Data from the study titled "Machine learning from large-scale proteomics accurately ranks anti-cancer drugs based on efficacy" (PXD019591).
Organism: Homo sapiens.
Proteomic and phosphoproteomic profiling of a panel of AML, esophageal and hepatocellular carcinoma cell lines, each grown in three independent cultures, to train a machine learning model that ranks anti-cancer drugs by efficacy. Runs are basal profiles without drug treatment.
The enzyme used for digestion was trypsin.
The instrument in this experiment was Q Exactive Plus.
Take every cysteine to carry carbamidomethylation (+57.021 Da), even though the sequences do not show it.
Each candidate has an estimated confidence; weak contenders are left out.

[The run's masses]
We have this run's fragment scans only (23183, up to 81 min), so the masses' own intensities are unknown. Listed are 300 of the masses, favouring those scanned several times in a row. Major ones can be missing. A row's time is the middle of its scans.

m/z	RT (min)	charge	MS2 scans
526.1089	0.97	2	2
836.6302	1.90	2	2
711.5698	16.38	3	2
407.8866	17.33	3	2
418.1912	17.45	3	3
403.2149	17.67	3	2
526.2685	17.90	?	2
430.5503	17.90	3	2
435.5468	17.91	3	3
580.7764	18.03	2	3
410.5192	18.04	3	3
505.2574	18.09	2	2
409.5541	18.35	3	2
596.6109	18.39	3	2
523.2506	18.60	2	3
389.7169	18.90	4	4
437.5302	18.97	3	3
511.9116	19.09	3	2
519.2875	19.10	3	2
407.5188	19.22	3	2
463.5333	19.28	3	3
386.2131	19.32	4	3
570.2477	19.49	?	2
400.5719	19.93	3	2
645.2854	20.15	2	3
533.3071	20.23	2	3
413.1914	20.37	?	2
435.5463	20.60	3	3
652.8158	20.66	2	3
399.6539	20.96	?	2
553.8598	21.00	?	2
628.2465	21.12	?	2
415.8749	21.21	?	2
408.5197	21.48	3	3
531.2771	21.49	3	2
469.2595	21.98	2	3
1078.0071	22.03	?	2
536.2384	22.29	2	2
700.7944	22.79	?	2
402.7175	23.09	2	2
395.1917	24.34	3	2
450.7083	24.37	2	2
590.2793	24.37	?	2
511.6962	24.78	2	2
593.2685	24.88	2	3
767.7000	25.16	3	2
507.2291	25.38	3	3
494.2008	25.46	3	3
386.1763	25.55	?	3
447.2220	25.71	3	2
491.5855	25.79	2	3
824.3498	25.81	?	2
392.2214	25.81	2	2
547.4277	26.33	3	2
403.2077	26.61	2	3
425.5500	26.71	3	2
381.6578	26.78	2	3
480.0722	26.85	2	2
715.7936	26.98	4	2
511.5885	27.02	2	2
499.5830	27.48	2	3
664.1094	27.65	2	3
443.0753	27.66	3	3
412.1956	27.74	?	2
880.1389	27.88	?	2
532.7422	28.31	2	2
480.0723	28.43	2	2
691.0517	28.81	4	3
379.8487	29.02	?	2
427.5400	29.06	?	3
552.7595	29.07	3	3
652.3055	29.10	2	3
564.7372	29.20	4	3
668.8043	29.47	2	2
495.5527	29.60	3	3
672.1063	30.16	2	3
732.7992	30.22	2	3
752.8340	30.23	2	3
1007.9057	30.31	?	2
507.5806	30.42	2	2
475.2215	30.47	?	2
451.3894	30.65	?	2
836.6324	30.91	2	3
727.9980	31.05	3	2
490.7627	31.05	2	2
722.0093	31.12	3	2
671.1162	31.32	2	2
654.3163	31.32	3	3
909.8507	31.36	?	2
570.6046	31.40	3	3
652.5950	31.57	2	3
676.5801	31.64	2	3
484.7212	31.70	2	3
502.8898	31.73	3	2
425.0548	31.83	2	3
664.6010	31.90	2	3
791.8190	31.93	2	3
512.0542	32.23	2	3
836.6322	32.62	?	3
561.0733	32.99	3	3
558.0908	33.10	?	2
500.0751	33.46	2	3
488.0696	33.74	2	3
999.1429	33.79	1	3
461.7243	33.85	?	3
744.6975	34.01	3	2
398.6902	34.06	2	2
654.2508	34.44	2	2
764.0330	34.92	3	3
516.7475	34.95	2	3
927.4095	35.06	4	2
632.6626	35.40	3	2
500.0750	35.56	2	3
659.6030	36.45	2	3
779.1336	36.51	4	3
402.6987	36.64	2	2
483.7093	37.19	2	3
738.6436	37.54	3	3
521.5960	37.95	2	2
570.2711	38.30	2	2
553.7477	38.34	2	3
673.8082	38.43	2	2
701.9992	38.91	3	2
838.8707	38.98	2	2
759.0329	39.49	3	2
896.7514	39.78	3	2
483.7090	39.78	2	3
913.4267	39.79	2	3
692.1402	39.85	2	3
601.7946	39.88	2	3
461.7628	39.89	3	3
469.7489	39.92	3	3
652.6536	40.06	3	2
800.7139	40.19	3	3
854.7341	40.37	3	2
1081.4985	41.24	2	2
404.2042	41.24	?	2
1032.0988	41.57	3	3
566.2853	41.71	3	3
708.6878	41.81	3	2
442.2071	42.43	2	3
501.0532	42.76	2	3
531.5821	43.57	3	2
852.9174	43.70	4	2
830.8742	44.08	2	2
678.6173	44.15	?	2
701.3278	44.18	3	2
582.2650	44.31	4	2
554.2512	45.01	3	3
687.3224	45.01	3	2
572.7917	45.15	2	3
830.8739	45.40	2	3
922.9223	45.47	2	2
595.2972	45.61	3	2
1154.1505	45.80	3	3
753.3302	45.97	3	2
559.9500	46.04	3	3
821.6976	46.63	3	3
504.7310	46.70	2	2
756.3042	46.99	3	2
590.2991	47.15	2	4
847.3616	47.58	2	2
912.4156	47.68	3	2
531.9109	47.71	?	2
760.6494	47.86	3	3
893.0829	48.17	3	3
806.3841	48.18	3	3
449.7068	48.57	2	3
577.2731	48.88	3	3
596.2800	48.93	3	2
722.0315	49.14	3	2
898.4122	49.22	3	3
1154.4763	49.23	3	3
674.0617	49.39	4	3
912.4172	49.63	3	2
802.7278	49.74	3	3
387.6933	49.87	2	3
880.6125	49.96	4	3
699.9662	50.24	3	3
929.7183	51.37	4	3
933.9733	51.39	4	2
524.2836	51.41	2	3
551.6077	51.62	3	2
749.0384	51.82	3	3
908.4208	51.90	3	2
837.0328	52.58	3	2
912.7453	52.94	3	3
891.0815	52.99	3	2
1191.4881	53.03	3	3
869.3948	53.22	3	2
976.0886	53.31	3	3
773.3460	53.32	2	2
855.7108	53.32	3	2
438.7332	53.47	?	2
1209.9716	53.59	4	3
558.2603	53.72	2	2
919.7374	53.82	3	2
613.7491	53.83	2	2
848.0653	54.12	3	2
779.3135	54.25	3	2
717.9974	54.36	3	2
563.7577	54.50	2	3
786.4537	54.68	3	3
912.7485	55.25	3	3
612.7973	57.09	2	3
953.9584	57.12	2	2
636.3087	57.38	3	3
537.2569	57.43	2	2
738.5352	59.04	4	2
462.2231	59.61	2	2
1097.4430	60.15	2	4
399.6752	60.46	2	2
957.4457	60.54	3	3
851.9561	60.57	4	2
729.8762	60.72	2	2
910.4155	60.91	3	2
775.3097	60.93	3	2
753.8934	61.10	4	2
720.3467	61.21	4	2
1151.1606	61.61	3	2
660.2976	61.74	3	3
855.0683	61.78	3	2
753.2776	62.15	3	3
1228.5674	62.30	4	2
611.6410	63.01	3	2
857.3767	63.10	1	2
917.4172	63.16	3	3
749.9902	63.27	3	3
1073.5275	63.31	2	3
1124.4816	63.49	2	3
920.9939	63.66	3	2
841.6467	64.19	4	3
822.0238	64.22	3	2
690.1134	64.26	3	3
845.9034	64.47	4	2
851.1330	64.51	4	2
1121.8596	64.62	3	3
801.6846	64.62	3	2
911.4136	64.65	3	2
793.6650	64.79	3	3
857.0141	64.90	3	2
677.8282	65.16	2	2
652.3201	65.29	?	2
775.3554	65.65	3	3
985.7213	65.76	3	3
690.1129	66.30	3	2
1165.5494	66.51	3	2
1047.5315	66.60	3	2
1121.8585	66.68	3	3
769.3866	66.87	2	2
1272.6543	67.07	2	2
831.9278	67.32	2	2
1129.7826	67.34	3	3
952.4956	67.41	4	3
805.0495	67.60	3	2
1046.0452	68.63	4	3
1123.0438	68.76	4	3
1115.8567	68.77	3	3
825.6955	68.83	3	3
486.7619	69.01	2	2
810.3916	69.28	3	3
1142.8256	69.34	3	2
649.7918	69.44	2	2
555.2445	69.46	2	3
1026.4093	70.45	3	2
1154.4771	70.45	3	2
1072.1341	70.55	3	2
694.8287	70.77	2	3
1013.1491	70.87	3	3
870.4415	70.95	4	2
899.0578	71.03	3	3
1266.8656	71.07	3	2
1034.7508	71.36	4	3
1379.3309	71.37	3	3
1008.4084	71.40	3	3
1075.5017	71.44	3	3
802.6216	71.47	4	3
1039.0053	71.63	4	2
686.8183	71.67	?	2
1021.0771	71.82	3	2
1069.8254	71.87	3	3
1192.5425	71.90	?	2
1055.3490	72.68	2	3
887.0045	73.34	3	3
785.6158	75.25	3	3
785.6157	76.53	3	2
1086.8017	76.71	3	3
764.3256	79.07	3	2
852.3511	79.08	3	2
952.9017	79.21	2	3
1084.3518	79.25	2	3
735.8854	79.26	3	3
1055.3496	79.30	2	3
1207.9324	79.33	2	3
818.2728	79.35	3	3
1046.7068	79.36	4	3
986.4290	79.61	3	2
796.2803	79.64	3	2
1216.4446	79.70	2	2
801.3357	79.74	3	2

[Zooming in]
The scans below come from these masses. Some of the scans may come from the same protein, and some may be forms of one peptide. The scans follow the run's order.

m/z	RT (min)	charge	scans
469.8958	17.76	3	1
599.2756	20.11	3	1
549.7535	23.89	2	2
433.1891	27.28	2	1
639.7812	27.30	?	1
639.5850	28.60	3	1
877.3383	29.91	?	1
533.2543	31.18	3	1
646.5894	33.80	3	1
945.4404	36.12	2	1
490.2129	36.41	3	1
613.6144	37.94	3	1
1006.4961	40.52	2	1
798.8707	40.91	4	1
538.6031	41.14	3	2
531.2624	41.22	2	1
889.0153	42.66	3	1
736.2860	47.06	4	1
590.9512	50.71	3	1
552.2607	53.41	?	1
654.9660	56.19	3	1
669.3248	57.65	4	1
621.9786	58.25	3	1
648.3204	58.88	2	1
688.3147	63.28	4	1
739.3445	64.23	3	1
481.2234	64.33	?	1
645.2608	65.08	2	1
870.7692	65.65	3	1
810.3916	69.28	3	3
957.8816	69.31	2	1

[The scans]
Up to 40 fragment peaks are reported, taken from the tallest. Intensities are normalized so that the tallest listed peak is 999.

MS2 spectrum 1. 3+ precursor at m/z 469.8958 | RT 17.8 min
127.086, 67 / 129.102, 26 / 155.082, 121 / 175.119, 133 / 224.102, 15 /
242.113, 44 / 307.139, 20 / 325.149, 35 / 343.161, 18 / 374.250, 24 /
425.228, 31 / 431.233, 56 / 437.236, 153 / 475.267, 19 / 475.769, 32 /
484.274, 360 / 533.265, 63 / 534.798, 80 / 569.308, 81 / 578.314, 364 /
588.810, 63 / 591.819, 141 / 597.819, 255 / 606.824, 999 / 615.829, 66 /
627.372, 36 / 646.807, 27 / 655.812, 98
Marked peaks:
y(1) +R: 175.119
y(3) +AK: 374.250
y(9)^2: 533.265
y(12)^2 +GST: 655.812
b(2) +PG: 155.082
b(3) +S: 242.113
b(4) +T: 343.161
y(9)-98^2: 484.274
y(10)-98^2: 534.798
y(11)-98^2: 578.314
y(12)-98^2: 606.824
y(12)-18^2: 646.807
b(3)-18: 224.102
b(4)-18: 325.149
a(2): 127.086
precursor-98^3: 437.236
Top candidate: PGSTPS[+79.9663]RPSSAKR
Match confidence: less likely, 35%
Could also be: PGSTPSRPSS[+79.9663]AKR - less likely, 30%; PGSTPSRPS[+79.9663]SAKR - less likely, 30%
The doubt is over which residue is modified.

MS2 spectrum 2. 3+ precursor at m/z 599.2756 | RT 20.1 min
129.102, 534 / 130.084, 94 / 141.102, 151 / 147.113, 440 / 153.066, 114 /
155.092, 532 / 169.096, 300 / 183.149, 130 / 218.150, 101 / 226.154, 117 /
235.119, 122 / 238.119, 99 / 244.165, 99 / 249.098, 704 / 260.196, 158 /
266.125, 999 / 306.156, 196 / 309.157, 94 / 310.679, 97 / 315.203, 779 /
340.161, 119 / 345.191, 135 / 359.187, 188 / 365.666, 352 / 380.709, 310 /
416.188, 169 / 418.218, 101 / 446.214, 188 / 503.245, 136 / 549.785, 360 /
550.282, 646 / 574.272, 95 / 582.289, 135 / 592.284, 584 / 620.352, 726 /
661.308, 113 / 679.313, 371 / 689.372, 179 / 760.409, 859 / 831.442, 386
Marked peaks:
y(1) +K: 147.113
y(2) +A: 218.150
y(3) +P: 315.203
y(6) +PAH: 620.352
y(6)^2: 310.679
b(2) +HQ: 266.125
b(6): 592.284
b(7) +S: 679.313
b(7)^2: 340.161
y(1)-18: 129.102
y(1)-17: 130.084
y(7)-98: 689.372
y(7)-98^2: 345.191
y(8)-98: 760.409
y(8)-98^2: 380.709
y(9)-98: 831.442
b(2)-17: 249.098
b(6)-18: 574.272
b(7)-18: 661.308
internal PA-28: 141.102
internal PA: 169.096
internal HP: 235.119
internal PAH: 306.156
Top candidate: HQPASASSTAAS[+79.9663]PAHPAK
Match confidence: almost certain, 99%

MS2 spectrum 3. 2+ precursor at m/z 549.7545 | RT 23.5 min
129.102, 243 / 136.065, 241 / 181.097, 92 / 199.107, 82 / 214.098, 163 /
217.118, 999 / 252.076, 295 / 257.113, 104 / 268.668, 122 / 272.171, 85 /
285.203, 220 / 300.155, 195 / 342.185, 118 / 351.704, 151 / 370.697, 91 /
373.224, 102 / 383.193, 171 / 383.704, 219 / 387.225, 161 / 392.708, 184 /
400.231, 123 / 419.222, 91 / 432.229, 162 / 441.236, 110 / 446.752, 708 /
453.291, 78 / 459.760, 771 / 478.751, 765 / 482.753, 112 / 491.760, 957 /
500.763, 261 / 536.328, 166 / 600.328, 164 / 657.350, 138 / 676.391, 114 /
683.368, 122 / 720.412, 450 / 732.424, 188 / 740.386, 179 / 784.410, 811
Marked peaks:
y(2) +PT: 217.118
b(2) +RK: 285.203
b(4) +PA: 453.291
b(5) +M[+15.9949]: 600.328
y(2)-18: 199.107
y(3)-18: 300.155
b(5)-64: 536.328
b(6)-98: 683.368
b(6)-98^2: 342.185
b(7)-98: 784.410
b(7)-98^2: 392.708
b(8)-98^2: 441.236
precursor-98^2: 500.763
Top candidate: RKPAM[+15.9949]T[+79.9663]TPT
Match confidence: more likely than not, 65%
Could also be: RKPAM[+15.9949]TT[+79.9663]PT - less likely, 35%
The doubt is over which residue is modified.

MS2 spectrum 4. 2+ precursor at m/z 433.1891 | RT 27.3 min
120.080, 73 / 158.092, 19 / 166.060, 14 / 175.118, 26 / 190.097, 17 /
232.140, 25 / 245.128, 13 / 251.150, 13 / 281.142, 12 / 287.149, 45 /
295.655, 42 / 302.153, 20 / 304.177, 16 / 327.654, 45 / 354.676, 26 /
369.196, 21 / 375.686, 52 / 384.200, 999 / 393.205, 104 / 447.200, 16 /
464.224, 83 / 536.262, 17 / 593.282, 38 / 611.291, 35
Marked peaks: nothing assigned
Top candidate: unassigned

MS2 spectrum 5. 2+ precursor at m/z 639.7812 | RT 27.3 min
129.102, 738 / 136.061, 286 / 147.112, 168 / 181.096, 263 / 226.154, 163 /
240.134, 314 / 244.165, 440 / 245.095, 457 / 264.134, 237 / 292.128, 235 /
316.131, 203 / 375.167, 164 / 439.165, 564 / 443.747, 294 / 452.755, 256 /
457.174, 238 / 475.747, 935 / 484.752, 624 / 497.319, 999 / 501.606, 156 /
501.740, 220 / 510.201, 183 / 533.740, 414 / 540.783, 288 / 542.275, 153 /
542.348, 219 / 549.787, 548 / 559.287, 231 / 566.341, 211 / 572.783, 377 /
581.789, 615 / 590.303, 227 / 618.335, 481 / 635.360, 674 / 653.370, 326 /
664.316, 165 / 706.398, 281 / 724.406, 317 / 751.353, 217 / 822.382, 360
Marked peaks:
y(1) +K: 147.112
y(2) +P: 244.165
y(4) +PR: 497.319
y(5) +S[+79.9663]: 664.316
y(6) +S: 751.353
y(7) +A: 822.382
y(9)^2 +PM[+15.9949]: 533.740
b(4): 457.174
y(1)-18: 129.102
y(2)-18: 226.154
y(5)-98: 566.341
y(6)-98: 653.370
y(7)-98: 724.406
y(9)-98^2: 484.752
y(9)-64^2: 501.740
b(3)-18: 292.128
b(4)-18: 439.165
b(5)-18: 510.201
internal PM[+15.9949]A: 316.131
Top candidate: [-17.0265]-QTPM[+15.9949]ASS[+79.9663]PRPK
Match confidence: almost certain, 99%

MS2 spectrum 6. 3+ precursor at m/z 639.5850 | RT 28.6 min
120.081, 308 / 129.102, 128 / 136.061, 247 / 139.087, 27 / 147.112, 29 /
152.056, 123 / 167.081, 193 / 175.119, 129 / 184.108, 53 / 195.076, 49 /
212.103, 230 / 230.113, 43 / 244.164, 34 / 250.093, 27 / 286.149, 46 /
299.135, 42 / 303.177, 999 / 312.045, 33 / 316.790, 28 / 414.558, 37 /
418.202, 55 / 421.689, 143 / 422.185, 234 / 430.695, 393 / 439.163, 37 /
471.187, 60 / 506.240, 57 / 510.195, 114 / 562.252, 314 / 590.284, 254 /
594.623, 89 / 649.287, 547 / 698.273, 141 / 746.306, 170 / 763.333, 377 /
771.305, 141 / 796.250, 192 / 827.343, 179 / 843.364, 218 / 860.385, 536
Marked peaks:
y(1) +R: 175.119
y(2) +Q: 303.177
y(3) +D: 418.202
y(5) +GS: 562.252
y(6) +S: 649.287
y(7) +N: 763.333
y(8) +P: 860.385
y(8)^2: 430.695
b(7): 796.250
y(2)-17: 286.149
y(7)-17: 746.306
y(8)-17: 843.364
y(8)-18^2: 421.689
y(8)-17^2: 422.185
b(7)-98: 698.273
internal NP-28: 184.108
internal NP: 212.103
internal PNS: 299.135
imm. F: 120.081
Top candidate: STSHTS[+79.9663]DFNPNSGSDQR
Match confidence: less likely, 25%
Could also be: STS[+79.9663]HTSDFNPNSGSDQR - less likely, 25%; STSHT[+79.9663]SDFNPNSGSDQR - less likely, 20%; S[+79.9663]TSHTSDFNPNSGSDQR - less likely, 15%
The doubt is over which residue is modified.

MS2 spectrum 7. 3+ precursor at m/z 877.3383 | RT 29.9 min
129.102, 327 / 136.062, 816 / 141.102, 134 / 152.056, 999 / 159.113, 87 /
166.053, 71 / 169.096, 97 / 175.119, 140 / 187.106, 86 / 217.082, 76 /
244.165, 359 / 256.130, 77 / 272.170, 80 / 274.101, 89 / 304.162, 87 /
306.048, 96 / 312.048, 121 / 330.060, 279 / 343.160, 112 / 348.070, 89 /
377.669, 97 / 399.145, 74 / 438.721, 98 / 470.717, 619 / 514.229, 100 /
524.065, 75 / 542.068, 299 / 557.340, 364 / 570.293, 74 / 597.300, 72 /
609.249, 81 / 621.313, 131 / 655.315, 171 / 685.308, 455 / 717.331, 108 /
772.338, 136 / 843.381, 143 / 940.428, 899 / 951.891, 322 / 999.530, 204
Marked peaks:
y(1) +R: 175.119
y(2) +E: 304.162
y(5) +PM[+15.9949]H: 685.308
y(5)^2: 343.160
y(6) +S: 772.338
y(7) +A: 843.381
y(8) +P: 940.428
y(8)^2: 470.717
y(9)^2 +S: 514.229
y(17)^2: 951.891
b(2) +VS: 187.106
y(5)-64: 621.313
y(6)-18^2: 377.669
y(8)-64^2: 438.721
b(2)-18: 169.096
a(2): 159.113
internal SPA: 256.130
internal TGD: 274.101
Top candidate: VSTGDTS[+79.9663]PCGTEEDSSPASPM[+15.9949]HER
Match confidence: about even, 60%
Could also be: VSTGDT[+79.9663]SPCGTEEDSSPASPM[+15.9949]HER - less likely, 10%; VS[+79.9663]TGDTSPCGTEEDSSPASPM[+15.9949]HER - less likely, 10%; VST[+79.9663]GDTSPCGTEEDSSPASPM[+15.9949]HER - less likely, 5%
The doubt is over which residue is modified.

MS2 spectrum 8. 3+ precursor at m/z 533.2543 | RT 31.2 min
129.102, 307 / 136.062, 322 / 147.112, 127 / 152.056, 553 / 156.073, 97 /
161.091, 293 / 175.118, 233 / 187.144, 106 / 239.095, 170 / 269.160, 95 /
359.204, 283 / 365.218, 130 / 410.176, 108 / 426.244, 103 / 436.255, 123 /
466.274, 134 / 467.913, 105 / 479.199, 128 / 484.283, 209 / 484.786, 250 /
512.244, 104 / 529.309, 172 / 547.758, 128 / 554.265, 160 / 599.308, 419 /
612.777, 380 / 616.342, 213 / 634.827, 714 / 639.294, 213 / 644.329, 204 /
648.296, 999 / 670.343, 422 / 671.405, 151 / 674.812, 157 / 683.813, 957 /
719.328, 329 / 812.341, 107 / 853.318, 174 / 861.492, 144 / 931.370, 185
Marked peaks:
y(2) +AA: 161.091
b(4): 410.176
b(8): 931.370
b(11)^2 +PPV: 612.777
b(12)^2 +A: 648.296
b(13)^2 +A: 683.813
b(14)^2 +A: 719.328
b(5)-98: 479.199
b(12)-98^2: 599.308
b(12)-18^2: 639.294
b(13)-98^2: 634.827
b(13)-18^2: 674.812
b(14)-98^2: 670.343
internal PPVA: 365.218
internal PPVAA: 436.255
Top candidate: GSQHS[+79.9663]PTRPPVAAAAA
Match confidence: highly likely, 85%

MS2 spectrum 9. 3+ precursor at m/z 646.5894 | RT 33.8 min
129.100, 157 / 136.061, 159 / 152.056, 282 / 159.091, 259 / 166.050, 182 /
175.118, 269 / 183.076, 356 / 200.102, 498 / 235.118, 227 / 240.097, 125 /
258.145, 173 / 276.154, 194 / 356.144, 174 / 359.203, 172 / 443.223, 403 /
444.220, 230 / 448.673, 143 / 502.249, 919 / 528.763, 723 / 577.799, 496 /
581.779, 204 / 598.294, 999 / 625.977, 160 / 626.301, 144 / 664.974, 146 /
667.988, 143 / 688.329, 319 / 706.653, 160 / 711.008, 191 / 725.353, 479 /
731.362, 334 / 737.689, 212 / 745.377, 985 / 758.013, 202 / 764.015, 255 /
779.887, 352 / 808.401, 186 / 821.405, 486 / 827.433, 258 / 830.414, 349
Marked peaks:
y(2) +EK: 276.154
y(4) +PE: 502.249
y(5) +W: 688.329
y(2)-18: 258.145
b(9)-98^2: 448.673
imm. W: 159.091
Top candidate: GHTAS[+79.9663]ESDEQQWPEEK
Match confidence: about even, 40%
Could also be: GHTASES[+79.9663]DEQQWPEEK - less likely, 30%; GHT[+79.9663]ASESDEQQWPEEK - less likely, 15%
The doubt is over which residue is modified.

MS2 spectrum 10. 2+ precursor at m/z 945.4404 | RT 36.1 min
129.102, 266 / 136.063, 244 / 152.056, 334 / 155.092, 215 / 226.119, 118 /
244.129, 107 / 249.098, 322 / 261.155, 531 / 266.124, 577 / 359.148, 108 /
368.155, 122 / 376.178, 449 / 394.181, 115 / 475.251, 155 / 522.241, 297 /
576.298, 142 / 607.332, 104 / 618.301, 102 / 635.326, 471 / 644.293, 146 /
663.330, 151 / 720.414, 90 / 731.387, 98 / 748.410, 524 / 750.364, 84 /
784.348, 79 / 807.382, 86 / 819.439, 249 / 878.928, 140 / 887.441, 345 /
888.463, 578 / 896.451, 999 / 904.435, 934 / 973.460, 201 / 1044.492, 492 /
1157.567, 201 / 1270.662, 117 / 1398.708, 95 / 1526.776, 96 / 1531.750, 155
Marked peaks:
y(2) +NK: 261.155
y(3) +D: 376.178
y(4) +V: 475.251
y(5) +T: 576.298
y(6) +S: 663.330
y(7) +S: 750.364
y(8) +G: 807.382
y(9) +P: 904.435
b(2) +HQ: 266.124
b(3) +Q: 394.181
b(4) +Q: 522.241
b(5) +L: 635.326
b(6) +L: 748.410
b(7) +A: 819.439
y(1)-18: 129.102
y(2)-17: 244.129
y(10)-98: 973.460
y(11)-98: 1044.492
y(12)-98: 1157.567
y(13)-98: 1270.662
y(14)-98: 1398.708
y(15)-98: 1526.776
b(2)-17: 249.098
b(5)-17: 618.301
b(6)-17: 731.387
b(8)-98: 888.463
b(15)-98: 1531.750
a(5): 607.332
a(6): 720.414
precursor-98^2: 896.451
Top candidate: HQQQLLAS[+79.9663]PGSSTVDNK
Match confidence: almost certain, 99%

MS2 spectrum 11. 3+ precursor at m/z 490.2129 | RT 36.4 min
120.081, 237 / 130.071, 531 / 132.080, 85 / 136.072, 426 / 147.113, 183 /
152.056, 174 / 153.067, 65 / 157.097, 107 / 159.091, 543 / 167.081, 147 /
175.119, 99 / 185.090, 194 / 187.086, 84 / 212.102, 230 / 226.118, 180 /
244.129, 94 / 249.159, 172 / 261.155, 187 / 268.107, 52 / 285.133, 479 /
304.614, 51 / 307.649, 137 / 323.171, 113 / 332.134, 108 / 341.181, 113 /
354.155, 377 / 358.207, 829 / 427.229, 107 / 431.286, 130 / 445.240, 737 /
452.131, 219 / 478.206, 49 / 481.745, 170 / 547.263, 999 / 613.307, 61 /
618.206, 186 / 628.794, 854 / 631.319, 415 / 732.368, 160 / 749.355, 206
Marked peaks:
y(1) +K: 147.113
y(2) +N: 261.155
y(3) +P: 358.207
y(4) +S: 445.240
y(5) +W: 631.319
y(6) +T: 732.368
b(2) +FH: 285.133
b(3) +S[+79.9663]: 452.131
y(2)-17: 244.129
y(3)-17: 341.181
y(4)-18: 427.229
y(5)-18: 613.307
y(5)-17^2: 307.649
b(3)-98: 354.155
b(5)-18: 618.206
internal PS-28: 157.097
internal PS-18: 167.081
internal PS: 185.090
internal PN: 212.102
imm. F: 120.081
imm. W: 159.091
Top candidate: FHS[+79.9663]PSTTWSPNK
Match confidence: almost certain, 98%

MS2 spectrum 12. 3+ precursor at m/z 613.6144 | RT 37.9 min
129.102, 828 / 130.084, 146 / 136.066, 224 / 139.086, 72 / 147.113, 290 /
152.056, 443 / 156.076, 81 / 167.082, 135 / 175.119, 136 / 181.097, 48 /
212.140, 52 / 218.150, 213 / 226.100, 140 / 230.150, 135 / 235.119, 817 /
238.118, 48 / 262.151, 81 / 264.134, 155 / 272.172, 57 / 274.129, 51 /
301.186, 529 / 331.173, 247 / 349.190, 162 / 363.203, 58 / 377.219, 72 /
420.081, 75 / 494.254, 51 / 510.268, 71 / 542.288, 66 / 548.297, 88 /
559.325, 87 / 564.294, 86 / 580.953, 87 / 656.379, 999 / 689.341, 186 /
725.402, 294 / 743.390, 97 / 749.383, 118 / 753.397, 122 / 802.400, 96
Marked peaks:
y(1) +K: 147.113
y(2) +A: 218.150
y(3) +M: 349.190
y(5) +PL: 559.325
y(6) +P: 656.379
b(2) +HP: 235.119
y(1)-18: 129.102
y(1)-17: 130.084
y(7)-98: 725.402
y(7)-98^2: 363.203
y(15)-98^2: 802.400
b(7)-98: 689.341
precursor-98^3: 580.953
internal TK-18: 212.140
internal TK: 230.150
Top candidate: HPTGNS[+79.9663]ITKS[+79.9663]PPLMAK
Match confidence: about even, 50%
Could also be: HPTGNSIT[+79.9663]KS[+79.9663]PPLMAK - less likely, 30%; HPT[+79.9663]GNSITKS[+79.9663]PPLMAK - less likely, 15%
The doubt is over which residue is modified.

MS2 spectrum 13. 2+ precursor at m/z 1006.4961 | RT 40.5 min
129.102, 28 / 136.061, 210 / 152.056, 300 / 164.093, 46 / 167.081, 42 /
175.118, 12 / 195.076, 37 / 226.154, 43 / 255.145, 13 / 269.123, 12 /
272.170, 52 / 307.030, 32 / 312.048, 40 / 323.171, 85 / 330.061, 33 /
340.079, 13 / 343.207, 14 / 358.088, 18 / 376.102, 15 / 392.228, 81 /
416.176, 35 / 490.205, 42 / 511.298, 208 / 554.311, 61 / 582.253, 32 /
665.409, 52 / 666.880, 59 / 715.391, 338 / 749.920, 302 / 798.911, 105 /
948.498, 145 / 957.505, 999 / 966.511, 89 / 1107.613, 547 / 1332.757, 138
Marked peaks:
y(1) +R: 175.118
y(2) +P: 272.170
y(3) +A: 343.207
y(5) +PA: 511.298
y(11): 1107.613
y(11)^2: 554.311
y(13) +PK: 1332.757
y(13)^2: 666.880
y(15)^2 +PS[+79.9663]: 798.911
b(4): 416.176
y(2)-17: 255.145
y(15)-98^2: 749.920
b(3)-18: 269.123
b(6)-98: 582.253
precursor-98^2: 957.505
internal PK: 226.154
internal PS[+79.9663]PK: 490.205
Top candidate: ASQEPS[+79.9663]PKPGTEVIPAAPR
Match confidence: highly likely, 90%

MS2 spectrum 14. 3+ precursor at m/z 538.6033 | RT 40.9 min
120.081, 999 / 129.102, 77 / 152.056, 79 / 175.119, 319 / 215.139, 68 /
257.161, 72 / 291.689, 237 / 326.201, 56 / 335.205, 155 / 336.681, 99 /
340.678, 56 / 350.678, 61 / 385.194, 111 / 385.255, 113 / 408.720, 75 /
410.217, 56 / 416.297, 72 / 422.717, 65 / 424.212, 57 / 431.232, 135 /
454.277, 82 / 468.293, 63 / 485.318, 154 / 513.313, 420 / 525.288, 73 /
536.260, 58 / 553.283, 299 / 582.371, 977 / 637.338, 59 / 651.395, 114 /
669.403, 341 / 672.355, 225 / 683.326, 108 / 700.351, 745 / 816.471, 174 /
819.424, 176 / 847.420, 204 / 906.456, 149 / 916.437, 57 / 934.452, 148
Marked peaks:
y(1) +R: 175.119
y(3) +LK: 416.297
y(5)^2 +PS[+79.9663]: 340.678
b(3) +NNR: 385.194
b(5) +PA: 553.283
b(6) +F: 700.351
b(6)^2: 350.678
b(7) +F: 847.420
b(7)^2: 424.212
b(8) +S: 934.452
y(4)-98: 485.318
y(5)-98: 582.371
y(5)-98^2: 291.689
y(6)-98: 669.403
y(6)-98^2: 335.205
y(7)-98: 816.471
b(5)-17: 536.260
b(6)-17: 683.326
b(8)-18: 916.437
a(5): 525.288
a(6): 672.355
a(7): 819.424
a(8): 906.456
imm. F: 120.081
Top candidate: NNRPAFFSPS[+79.9663]LKR
Match confidence: almost certain, 99%

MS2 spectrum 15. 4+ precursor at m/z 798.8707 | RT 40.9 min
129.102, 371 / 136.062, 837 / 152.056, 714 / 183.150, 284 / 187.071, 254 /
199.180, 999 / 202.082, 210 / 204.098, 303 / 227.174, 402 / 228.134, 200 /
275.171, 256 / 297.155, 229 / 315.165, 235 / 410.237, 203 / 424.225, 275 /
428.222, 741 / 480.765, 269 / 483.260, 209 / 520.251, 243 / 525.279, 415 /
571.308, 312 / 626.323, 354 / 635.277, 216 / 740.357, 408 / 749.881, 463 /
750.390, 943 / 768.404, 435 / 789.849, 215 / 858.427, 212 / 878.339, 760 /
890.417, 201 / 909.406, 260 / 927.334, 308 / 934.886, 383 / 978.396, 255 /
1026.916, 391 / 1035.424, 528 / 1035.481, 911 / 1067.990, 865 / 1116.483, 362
Marked peaks:
y(5): 626.323
b(4): 428.222
b(5) +P: 525.279
b(7) +PQ: 750.390
b(8)^2 +P: 424.225
b(9)^2 +L: 480.765
y(16)-98^2: 890.417
y(19)-98^2: 1067.990
Top candidate: RVGDPPQPLPEEPM[+15.9949]EVQGAERAS[+79.9663]PEPQR
Match confidence: highly likely, 90%

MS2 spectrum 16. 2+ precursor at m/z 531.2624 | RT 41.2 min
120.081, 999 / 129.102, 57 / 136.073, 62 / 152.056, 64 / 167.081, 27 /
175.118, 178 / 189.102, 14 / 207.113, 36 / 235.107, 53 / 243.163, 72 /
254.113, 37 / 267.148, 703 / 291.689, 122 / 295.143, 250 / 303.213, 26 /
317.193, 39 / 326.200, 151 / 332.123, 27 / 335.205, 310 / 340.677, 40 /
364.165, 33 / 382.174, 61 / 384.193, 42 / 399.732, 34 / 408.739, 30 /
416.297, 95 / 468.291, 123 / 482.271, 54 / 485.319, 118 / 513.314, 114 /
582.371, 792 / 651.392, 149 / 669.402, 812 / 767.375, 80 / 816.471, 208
Compared with scan 14, the neutral mass is about 552.28 Da lighter. The peaks in common include that scan's y(1), y(3) and y(5)^2. Shifted by that mass: that scan's b(7) to 295.143 (b(2) here), b(8) to 382.174 (b(3) here).
Marked peaks:
y(1) +R: 175.118
y(2) +K: 303.213
y(3) +L: 416.297
y(5)^2 +PS[+79.9663]: 340.677
y(6) +S: 767.375
y(6)^2: 384.193
b(2) +FF: 295.143
b(3) +S: 382.174
y(4)-98: 485.319
y(4)-98^2: 243.163
y(5)-98: 582.371
y(5)-98^2: 291.689
y(6)-98: 669.402
y(6)-98^2: 335.205
y(7)-98: 816.471
y(7)-98^2: 408.739
b(3)-18: 364.165
a(2): 267.148
precursor-98^2: 482.271
internal FS-28: 207.113
internal FS: 235.107
imm. F: 120.081
Top candidate: FFSPS[+79.9663]LKR
Match confidence: almost certain, 99%

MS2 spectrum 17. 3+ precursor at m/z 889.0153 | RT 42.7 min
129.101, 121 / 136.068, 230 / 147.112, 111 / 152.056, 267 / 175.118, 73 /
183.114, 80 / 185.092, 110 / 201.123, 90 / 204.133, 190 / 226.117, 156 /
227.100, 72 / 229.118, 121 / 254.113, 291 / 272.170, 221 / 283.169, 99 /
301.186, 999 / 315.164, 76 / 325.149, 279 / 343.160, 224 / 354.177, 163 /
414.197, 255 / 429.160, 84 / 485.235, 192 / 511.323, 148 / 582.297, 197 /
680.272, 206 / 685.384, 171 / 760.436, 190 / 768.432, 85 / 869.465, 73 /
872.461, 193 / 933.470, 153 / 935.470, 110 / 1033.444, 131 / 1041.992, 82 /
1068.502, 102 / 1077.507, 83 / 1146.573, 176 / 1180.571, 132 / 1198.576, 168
Marked peaks:
y(1) +K: 147.112
y(2) +G: 204.133
y(3) +P: 301.186
y(5) +PL: 511.323
y(7) +SS: 685.384
y(9) +TM[+15.9949]: 933.470
b(2) +LD: 229.118
y(1)-18: 129.101
y(9)-64: 869.465
a(2): 201.123
Top candidate: LDSSEMDHS[+79.9663]ENEDYTM[+15.9949]SSPLPGK
Match confidence: less likely, 35%
Could also be: LDSS[+79.9663]EMDHSENEDYTM[+15.9949]SSPLPGK - less likely, 25%; LDS[+79.9663]SEMDHSENEDYTM[+15.9949]SSPLPGK - less likely, 20%; LDSSEMDHSENEDY[+79.9663]TM[+15.9949]SSPLPGK - less likely, 5%
The doubt is over which residue is modified.

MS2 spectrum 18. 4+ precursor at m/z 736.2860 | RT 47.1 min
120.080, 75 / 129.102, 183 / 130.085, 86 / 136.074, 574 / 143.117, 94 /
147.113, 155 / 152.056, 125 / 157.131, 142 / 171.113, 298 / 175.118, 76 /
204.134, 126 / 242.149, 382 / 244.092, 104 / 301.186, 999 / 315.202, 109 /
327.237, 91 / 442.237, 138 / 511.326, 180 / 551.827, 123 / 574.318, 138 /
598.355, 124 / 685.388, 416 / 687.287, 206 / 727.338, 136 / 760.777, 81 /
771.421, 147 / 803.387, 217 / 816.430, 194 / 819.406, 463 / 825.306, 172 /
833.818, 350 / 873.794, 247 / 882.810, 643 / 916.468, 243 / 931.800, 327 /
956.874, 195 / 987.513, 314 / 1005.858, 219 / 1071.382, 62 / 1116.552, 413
Marked peaks:
y(1) +K: 147.113
y(2) +G: 204.134
y(3) +P: 301.186
y(5) +PL: 511.326
y(6) +S: 598.355
y(7) +S: 685.388
y(8) +M: 816.430
b(4): 442.237
b(7) +S[+79.9663]SE: 825.306
b(9) +MD: 1071.382
b(15)^2: 931.800
y(1)-18: 129.102
y(1)-17: 130.085
b(7)-98: 727.338
b(13)-98^2: 760.777
b(15)-98^2: 882.810
internal EN: 244.092
imm. Y: 136.074
Top candidate: GRLDS[+79.9663]SEMDHS[+79.9663]ENEDYTMSSPLPGK
Match confidence: more likely than not, 65%
Could also be: GRLDSS[+79.9663]EMDHS[+79.9663]ENEDYTMSSPLPGK - less likely, 30%
The doubt is over which residue is modified.

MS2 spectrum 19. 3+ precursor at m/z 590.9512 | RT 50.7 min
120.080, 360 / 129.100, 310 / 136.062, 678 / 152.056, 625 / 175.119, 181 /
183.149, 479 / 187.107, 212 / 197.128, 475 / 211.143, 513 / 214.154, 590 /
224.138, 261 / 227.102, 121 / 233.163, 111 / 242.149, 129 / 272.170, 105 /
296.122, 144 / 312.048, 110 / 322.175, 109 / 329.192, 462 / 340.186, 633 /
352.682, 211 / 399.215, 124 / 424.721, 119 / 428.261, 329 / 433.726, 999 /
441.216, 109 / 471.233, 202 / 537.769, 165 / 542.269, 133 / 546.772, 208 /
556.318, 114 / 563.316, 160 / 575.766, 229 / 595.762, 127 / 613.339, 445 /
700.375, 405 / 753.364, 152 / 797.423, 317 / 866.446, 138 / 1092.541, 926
Marked peaks:
y(1) +R: 175.119
y(2) +P: 272.170
y(3) +G: 329.192
y(4) +V: 428.261
y(5) +Q: 556.318
y(6) +G: 613.339
y(7) +S: 700.375
y(8) +P: 797.423
y(8)^2: 399.215
y(11)^2 +PES[+79.9663]: 595.762
b(2) +QL: 242.149
y(9)-98: 866.446
y(9)-98^2: 433.726
y(11)-98: 1092.541
y(11)-98^2: 546.772
b(2)-18: 224.138
b(3)-17: 322.175
b(5)-18: 563.316
a(2): 214.154
internal LP-28: 183.149
internal LP: 211.143
internal EP: 227.102
internal PLE: 340.186
Top candidate: QLPLEPES[+79.9663]PSGQVGPR
Match confidence: almost certain, 99%

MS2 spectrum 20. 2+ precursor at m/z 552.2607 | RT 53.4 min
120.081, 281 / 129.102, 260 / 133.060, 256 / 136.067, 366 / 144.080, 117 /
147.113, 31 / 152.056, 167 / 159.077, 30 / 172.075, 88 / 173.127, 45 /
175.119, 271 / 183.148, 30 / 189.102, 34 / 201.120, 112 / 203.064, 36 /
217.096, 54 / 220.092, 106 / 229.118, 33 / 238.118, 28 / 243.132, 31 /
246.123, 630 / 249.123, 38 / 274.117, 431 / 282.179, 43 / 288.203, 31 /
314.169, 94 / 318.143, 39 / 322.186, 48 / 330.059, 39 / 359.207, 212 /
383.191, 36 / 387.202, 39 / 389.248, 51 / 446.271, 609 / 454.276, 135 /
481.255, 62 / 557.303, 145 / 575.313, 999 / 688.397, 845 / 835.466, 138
Marked peaks:
y(1) +R: 175.119
y(2) +L: 288.203
y(3) +T: 389.248
y(4) +G: 446.271
y(5) +E: 575.313
y(6) +L: 688.397
y(7) +F: 835.466
y(5)-18: 557.303
b(3)-98: 318.143
internal GT: 159.077
internal LE: 243.132
imm. F: 120.081
Top candidate: TS[+79.9663]FLEGTLR
Match confidence: about even, 55%
Could also be: T[+79.9663]SFLEGTLR - about even, 40%
The doubt is over which residue is modified.

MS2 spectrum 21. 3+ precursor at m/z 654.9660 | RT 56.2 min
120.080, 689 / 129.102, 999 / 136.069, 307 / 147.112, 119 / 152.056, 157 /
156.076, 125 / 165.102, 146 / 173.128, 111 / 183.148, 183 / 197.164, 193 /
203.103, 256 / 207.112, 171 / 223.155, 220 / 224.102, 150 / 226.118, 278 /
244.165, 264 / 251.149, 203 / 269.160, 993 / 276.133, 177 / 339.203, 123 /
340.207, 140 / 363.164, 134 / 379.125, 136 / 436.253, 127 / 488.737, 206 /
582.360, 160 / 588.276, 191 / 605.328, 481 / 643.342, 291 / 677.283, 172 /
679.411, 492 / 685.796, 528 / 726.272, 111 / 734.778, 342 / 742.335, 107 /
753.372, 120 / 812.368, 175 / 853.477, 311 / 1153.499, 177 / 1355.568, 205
Marked peaks:
y(2) +HI: 269.160
b(11)^2: 677.283
b(12)^2 +D: 734.778
y(2)-18: 251.149
y(10)-98: 1153.499
y(14)-98^2: 812.368
b(12)-98^2: 685.796
b(12)-17^2: 726.272
b(13)-98^2: 742.335
imm. F: 120.080
Top candidate: KLVSFHDDS[+79.9663]DEDLLHI
Match confidence: more likely than not, 70%
Could also be: KLVS[+79.9663]FHDDSDEDLLHI - less likely, 20%
The doubt is over which residue is modified.

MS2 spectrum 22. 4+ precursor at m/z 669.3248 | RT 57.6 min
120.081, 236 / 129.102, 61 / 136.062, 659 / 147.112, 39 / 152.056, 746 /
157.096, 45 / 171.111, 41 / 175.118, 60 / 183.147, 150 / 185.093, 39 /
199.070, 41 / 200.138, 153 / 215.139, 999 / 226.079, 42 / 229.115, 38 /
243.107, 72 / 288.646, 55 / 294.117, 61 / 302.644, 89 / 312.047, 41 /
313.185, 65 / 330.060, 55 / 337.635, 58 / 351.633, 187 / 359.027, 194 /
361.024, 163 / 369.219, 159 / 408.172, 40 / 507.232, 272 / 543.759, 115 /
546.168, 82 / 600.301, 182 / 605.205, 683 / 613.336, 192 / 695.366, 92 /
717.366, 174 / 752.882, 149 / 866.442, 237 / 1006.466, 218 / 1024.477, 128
Marked peaks:
y(6): 613.336
y(12)^2: 695.366
y(13)^2 +D: 752.882
y(15)^2 +NI: 866.442
b(6): 605.205
b(7)^2 +P: 351.633
b(8)^2 +L: 408.172
b(3)-98: 294.117
b(6)-98: 507.232
b(7)-98^2: 302.644
b(8)-98: 717.366
imm. F: 120.081
Top candidate: S[+79.9663]HSVGGPLQNIDFTQRPFHGISTV
Match confidence: more likely than not, 65%
Could also be: SHS[+79.9663]VGGPLQNIDFTQRPFHGISTV - less likely, 25%
The doubt is over which residue is modified.

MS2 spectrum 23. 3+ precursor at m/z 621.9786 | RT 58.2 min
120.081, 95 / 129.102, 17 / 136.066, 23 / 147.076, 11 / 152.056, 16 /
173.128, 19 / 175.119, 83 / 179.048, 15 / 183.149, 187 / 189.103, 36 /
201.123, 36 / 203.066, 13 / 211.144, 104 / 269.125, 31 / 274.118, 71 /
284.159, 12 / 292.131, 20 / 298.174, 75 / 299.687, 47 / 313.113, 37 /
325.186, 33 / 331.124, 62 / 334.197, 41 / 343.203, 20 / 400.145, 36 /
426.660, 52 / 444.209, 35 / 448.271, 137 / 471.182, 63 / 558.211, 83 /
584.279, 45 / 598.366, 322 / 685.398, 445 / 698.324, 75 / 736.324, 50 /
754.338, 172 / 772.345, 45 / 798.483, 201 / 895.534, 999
Marked peaks:
y(1) +R: 175.119
y(5): 598.366
y(5)^2: 299.687
y(6) +S: 685.398
y(6)^2: 343.203
y(7) +L: 798.483
y(8) +P: 895.534
y(8)^2: 448.271
b(2) +SD: 203.066
y(6)-18^2: 334.197
b(4)-98: 400.145
b(5)-98: 471.182
b(6)-98: 558.211
b(8)-98: 772.345
internal SL-28: 173.128
internal PL-28: 183.149
internal SL: 201.123
internal PL: 211.144
internal TVP: 298.174
internal PQV: 325.186
Top candidate: SDS[+79.9663]QASLTVPLSPQVVR
Match confidence: more likely than not, 70%
Could also be: SDSQAS[+79.9663]LTVPLSPQVVR - less likely, 15%; SDSQASLT[+79.9663]VPLSPQVVR - less likely, 5%; S[+79.9663]DSQASLTVPLSPQVVR - less likely, 5%
The doubt is over which residue is modified.

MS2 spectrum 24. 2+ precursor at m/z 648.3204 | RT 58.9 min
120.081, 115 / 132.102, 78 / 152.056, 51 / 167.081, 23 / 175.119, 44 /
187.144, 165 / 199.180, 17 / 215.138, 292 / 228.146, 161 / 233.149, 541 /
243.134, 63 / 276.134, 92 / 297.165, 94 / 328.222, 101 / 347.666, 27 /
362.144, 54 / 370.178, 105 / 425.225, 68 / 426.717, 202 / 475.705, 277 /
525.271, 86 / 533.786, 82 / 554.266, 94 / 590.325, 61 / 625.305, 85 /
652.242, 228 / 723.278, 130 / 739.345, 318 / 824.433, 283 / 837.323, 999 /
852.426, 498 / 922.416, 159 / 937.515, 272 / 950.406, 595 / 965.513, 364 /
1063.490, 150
Marked peaks:
y(1) +L: 132.102
y(2) +T: 233.149
b(2) +RA: 228.146
b(5) +S[+79.9663]QE: 652.242
b(6) +A: 723.278
b(6)^2: 362.144
b(7) +N: 837.323
b(8) +L: 950.406
b(8)^2: 475.705
b(9) +L: 1063.490
y(2)-18: 215.138
y(3)-18: 328.222
b(3)-98: 297.165
b(4)-98: 425.225
b(5)-98: 554.266
b(6)-98: 625.305
b(7)-98: 739.345
b(7)-98^2: 370.178
b(8)-98: 852.426
b(8)-98^2: 426.717
b(9)-98: 965.513
b(10)-98^2: 533.786
a(8): 922.416
Top candidate: RAS[+79.9663]QEANLLTL
Match confidence: almost certain, 99%

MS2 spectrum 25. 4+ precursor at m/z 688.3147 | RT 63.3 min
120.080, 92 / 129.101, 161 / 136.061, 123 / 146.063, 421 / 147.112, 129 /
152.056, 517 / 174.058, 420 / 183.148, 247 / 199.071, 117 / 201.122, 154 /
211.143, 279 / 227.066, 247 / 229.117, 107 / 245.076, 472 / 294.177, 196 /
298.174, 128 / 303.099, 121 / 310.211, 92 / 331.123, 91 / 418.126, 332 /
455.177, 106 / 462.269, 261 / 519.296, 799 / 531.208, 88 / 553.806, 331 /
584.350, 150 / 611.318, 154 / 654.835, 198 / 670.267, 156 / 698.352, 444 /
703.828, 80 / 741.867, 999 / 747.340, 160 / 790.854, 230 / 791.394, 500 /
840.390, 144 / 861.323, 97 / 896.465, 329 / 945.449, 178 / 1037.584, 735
Marked peaks:
y(1) +K: 147.112
y(2) +F: 294.177
y(4) +PA: 462.269
y(9): 1037.584
y(9)^2: 519.296
y(12)^2 +SDS[+79.9663]: 703.828
y(13)^2 +S: 747.340
y(14)^2 +S: 790.854
y(15)^2 +V: 840.390
y(17)^2 +PL: 945.449
b(1) +[+42.0106]-M: 174.058
b(2) +E: 303.099
b(3) +D: 418.126
b(4) +L: 531.208
b(7) +DQS: 861.323
y(1)-18: 129.101
y(10)-98^2: 553.806
y(11)-98^2: 611.318
y(12)-98^2: 654.835
y(13)-98^2: 698.352
y(14)-98^2: 741.867
y(15)-98^2: 791.394
y(17)-98^2: 896.465
a(1): 146.063
internal PL-28: 183.148
internal DL-28: 201.122
internal PL: 211.143
internal ED-18: 227.066
internal DL: 229.117
internal ED: 245.076
internal SPL: 298.174
internal PLV: 310.211
internal DQS: 331.123
imm. F: 120.080
Top candidate: [+42.0106]-MEDLDQSPLVSSSDS[+79.9663]PPRPQPAFK
Match confidence: almost certain, 99%

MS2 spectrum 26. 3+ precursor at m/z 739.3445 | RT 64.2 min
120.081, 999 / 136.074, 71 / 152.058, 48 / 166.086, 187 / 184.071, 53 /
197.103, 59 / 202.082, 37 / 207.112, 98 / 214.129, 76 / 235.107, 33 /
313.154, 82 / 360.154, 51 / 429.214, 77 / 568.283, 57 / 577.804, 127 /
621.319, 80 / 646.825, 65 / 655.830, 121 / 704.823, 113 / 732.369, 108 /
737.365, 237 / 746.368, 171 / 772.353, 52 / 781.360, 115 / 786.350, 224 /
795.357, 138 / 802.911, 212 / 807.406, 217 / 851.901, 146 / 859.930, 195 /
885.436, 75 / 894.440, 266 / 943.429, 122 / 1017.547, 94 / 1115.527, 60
Marked peaks:
y(1) +F: 166.086
y(2) +F: 313.154
b(2) +GR: 214.129
b(5) +PEQ: 568.283
b(10): 1115.527
b(14)^2: 795.357
b(15)^2 +L: 851.901
b(2)-17: 197.103
b(8)-98: 807.406
b(10)-98: 1017.547
b(11)-98^2: 577.804
b(12)-98^2: 621.319
b(13)-18^2: 704.823
b(14)-98^2: 746.368
b(14)-18^2: 786.350
b(15)-98^2: 802.911
b(16)-98^2: 859.930
b(17)-18^2: 943.429
internal NS-18: 184.071
internal NS: 202.082
internal SF-28: 207.112
internal SF: 235.107
imm. F: 120.081
imm. Y: 136.074
Top candidate: GRPEQLGS[+79.9663]PLHSSYLNSFF
Match confidence: almost certain, 99%

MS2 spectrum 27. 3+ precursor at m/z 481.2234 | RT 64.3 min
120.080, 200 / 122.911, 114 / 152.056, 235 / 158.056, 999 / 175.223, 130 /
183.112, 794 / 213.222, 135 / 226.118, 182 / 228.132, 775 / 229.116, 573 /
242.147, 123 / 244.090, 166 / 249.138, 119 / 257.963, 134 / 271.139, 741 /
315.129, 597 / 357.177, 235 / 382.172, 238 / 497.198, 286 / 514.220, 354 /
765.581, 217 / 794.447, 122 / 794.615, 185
Marked peaks:
y(4): 514.220
b(4): 357.177
y(4)-17: 497.198
a(3): 228.132
Top candidate: SAPTSPTATNISS[+79.9663]K
Match confidence: less likely, 25%
Could also be: SAPTSPTATNIS[+79.9663]SK - less likely, 15%; SAPTS[+79.9663]PTATNISSK - less likely, 10%
The doubt is over which residue is modified.

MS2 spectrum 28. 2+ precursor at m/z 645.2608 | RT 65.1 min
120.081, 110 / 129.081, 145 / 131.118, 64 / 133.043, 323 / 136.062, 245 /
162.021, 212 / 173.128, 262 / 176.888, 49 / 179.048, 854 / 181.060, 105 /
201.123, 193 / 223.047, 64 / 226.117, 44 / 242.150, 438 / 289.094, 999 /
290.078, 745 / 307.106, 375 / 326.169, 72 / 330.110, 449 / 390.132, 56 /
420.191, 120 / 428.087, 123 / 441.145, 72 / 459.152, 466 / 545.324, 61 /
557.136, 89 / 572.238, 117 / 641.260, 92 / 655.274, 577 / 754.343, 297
Marked peaks:
y(1) +C: 179.048
y(2) +Q: 307.106
y(3) +I: 420.191
b(3) +S[+79.9663]ME: 428.087
y(2)-18: 289.094
y(2)-17: 290.078
b(3)-98: 330.110
b(4)-98: 459.152
b(5)-98: 572.238
internal TV-28: 173.128
internal TV: 201.123
internal IQ: 242.150
internal MEE: 390.132
imm. C(cam): 133.043
Top candidate: S[+79.9663]MEELTVIQC
Match confidence: almost certain, 99%

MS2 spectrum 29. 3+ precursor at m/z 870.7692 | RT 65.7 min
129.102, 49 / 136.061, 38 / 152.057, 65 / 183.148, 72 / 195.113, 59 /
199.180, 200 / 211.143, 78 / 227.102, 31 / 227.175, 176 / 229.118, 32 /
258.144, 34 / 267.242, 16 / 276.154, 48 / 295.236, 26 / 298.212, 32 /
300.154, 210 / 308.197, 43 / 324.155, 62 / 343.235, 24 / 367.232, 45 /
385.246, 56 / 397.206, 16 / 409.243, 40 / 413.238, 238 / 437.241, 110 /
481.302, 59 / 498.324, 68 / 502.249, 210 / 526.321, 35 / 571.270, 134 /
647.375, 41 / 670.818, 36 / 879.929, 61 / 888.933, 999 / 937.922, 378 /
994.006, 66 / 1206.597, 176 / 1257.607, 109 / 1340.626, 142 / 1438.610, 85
Marked peaks:
y(2) +EK: 276.154
y(4) +PE: 502.249
y(13): 1438.610
y(17)^2: 937.922
b(2) +LL: 227.175
b(3) +A: 298.212
b(4) +D: 413.238
b(5) +L: 526.321
y(1)-18: 129.102
y(2)-18: 258.144
y(5)-98: 571.270
y(13)-98: 1340.626
y(13)-98^2: 670.818
y(17)-98^2: 888.933
y(19)-98^2: 994.006
a(2): 199.180
a(4): 385.246
a(5): 498.324
internal LP-28: 183.148
internal PP: 195.113
internal LP: 211.143
internal PE: 227.102
internal DL: 229.118
internal LAD: 300.154
internal PLP: 308.197
internal PPE: 324.155
internal ADLP: 397.206
internal LPPE: 437.241
internal PLPPEL: 647.375
Top candidate: LLADLPLPPELPGGDDLSKS[+79.9663]PEEK
Match confidence: highly likely, 85%

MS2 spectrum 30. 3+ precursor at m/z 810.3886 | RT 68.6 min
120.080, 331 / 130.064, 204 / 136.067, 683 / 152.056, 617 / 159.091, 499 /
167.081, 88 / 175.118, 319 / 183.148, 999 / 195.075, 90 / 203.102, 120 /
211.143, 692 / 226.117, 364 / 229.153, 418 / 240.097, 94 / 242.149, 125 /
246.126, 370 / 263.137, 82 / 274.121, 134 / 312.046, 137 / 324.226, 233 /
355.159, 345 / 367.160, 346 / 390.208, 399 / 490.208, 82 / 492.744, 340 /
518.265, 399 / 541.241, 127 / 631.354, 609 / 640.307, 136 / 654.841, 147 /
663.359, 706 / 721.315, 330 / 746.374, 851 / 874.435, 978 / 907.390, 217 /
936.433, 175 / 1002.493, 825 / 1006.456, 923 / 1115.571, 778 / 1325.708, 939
Marked peaks:
y(1) +R: 175.118
y(3) +SQ: 390.208
y(4) +Q: 518.265
y(5) +I: 631.354
y(6) +D: 746.374
y(7) +Q: 874.435
y(8) +Q: 1002.493
y(9) +I: 1115.571
y(11) +PI: 1325.708
y(11)^2: 663.359
y(8)-18^2: 492.744
y(11)-17^2: 654.841
b(4)-98: 367.160
b(7)-98: 721.315
b(8)-98: 907.390
b(9)-98: 1006.456
internal PI-28: 183.148
internal PI: 211.143
internal PQ: 226.117
internal IQ: 242.149
internal PII: 324.226
internal EPQ: 355.159
internal PQEW: 541.241
internal PQEWV: 640.307
imm. W: 159.091
Top candidate: AS[+79.9663]PEPQEWVPIIQQDIQSQR
Match confidence: almost certain, 99%

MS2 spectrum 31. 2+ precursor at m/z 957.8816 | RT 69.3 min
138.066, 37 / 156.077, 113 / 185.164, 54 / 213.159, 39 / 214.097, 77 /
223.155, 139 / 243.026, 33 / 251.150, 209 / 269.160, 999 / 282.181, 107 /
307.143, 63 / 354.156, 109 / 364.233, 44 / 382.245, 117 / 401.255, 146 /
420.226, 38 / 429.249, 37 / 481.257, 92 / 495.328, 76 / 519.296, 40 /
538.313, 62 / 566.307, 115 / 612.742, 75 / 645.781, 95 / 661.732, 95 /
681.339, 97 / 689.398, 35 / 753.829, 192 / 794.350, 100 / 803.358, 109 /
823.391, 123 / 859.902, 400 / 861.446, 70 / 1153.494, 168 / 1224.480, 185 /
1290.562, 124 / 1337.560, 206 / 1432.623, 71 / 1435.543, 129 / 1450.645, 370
Marked peaks:
y(2) +HI: 269.160
y(3) +L: 382.245
y(4) +L: 495.328
b(2) +LV: 213.159
y(2)-18: 251.150
y(3)-18: 364.233
y(10)-98: 1153.494
y(11)-98: 1290.562
y(11)-98^2: 645.781
b(3)-98: 282.181
b(4)-98: 429.249
b(5)-98: 566.307
b(6)-98: 681.339
b(11)-98^2: 661.732
b(12)-98: 1435.543
a(2): 185.164
Top candidate: LVS[+79.9663]FHDDS[+79.9663]DEDLLHI
Match confidence: almost certain, 99%

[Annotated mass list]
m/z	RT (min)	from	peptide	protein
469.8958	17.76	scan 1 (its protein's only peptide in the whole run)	PGSTPS[+79.9663]RPSSAKR (site uncertain)	MAPRE2 (rests on one peptide)
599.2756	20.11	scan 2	HQPASASSTAAS[+79.9663]PAHPAK	EP400
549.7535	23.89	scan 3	RKPAM[+15.9949]T[+79.9663]TPT (site uncertain)	SCAF11
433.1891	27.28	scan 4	unlabelled	-
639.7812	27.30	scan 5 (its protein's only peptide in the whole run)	[-17.0265]-QTPM[+15.9949]ASS[+79.9663]PRPK	HP1BP3 (rests on one peptide)
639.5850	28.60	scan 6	STSHTS[+79.9663]DFNPNSGSDQR (site uncertain)	ATXN2
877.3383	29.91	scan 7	VSTGDTS[+79.9663]PCGTEEDSSPASPM[+15.9949]HER (site uncertain)	KIAA0930
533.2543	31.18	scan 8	GSQHS[+79.9663]PTRPPVAAAAA	GLCCI1
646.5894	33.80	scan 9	GHTAS[+79.9663]ESDEQQWPEEK (site uncertain)	PDS5B
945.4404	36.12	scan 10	HQQQLLAS[+79.9663]PGSSTVDNK	XPO4
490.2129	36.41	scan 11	FHS[+79.9663]PSTTWSPNK	SCAF11
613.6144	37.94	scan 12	HPTGNS[+79.9663]ITKS[+79.9663]PPLMAK (site uncertain)	DENND4C
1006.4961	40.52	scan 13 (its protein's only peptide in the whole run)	ASQEPS[+79.9663]PKPGTEVIPAAPR	FLYWCH2 (rests on one peptide)
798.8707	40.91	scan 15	RVGDPPQPLPEEPM[+15.9949]EVQGAERAS[+79.9663]PEPQR	BAG6
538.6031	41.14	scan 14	NNRPAFFSPS[+79.9663]LKR	KIAA0930
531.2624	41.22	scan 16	FFSPS[+79.9663]LKR	KIAA0930
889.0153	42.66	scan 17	LDSSEMDHS[+79.9663]ENEDYTM[+15.9949]SSPLPGK (site uncertain)	PDS5B
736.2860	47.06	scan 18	GRLDS[+79.9663]SEMDHS[+79.9663]ENEDYTMSSPLPGK (site uncertain)	PDS5B
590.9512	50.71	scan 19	QLPLEPES[+79.9663]PSGQVGPR	MAP7D1
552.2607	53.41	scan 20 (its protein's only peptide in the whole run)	TS[+79.9663]FLEGTLR (site uncertain)	MYO10 (rests on one peptide)
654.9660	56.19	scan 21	KLVSFHDDS[+79.9663]DEDLLHI (site uncertain)	IGF2R
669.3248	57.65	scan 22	S[+79.9663]HSVGGPLQNIDFTQRPFHGISTV (site uncertain)	DENND4C
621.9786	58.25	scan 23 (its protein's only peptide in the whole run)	SDS[+79.9663]QASLTVPLSPQVVR (site uncertain)	SMCR8 (rests on one peptide)
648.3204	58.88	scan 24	RAS[+79.9663]QEANLLTL	MIDEAS
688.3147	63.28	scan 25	[+42.0106]-MEDLDQSPLVSSSDS[+79.9663]PPRPQPAFK	RTN4
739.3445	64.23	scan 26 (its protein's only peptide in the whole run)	GRPEQLGS[+79.9663]PLHSSYLNSFF	ZCCHC24 (rests on one peptide)
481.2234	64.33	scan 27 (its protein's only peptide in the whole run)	SAPTSPTATNISS[+79.9663]K (only a guess)	PEAK1, if the peptide is right (rests on one peptide)
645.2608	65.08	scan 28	S[+79.9663]MEELTVIQC	Uncharacterized protein FLJ45252 (Q6ZSR9)
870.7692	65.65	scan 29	LLADLPLPPELPGGDDLSKS[+79.9663]PEEK	CDK13
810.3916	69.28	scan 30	AS[+79.9663]PEPQEWVPIIQQDIQSQR	a variant or close relative of BAG6
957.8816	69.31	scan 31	LVS[+79.9663]FHDDS[+79.9663]DEDLLHI	IGF2R

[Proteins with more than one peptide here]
- Scans 3 and 11: 2 peptides of Protein SCAF11 (SCAF11, Q99590). These scans cover residues 312-320 and 794-805 of its 1463 residues.
- Scans 7, 14 and 16: 3 peptides of Uncharacterized protein KIAA0930 (KIAA0930, Q6ICG6). These scans cover residues 261-284 and 297-309 of its 404 residues.
- Scans 9, 17 and 18: 3 peptides of Sister chromatid cohesion protein PDS5 homolog B (PDS5B, Q9NTI5). These scans cover residues 1172-1196 and 1253-1268 of its 1447 residues.
- Scans 12 and 22: 2 peptides of DENN domain-containing protein 4C (DENND4C, Q5VZ89). These scans cover residues 732-747 and 1638-1661 of its 1909 residues.
- Scans 15 and 30: 2 peptides of Large proline-rich protein BAG6 (BAG6, P46379) or of its close relatives.
- Scans 21 and 31: 2 peptides of Cation-independent mannose-6-phosphate receptor (IGF2R, P11717). These scans cover residues 2476-2491 of its 2491 residues.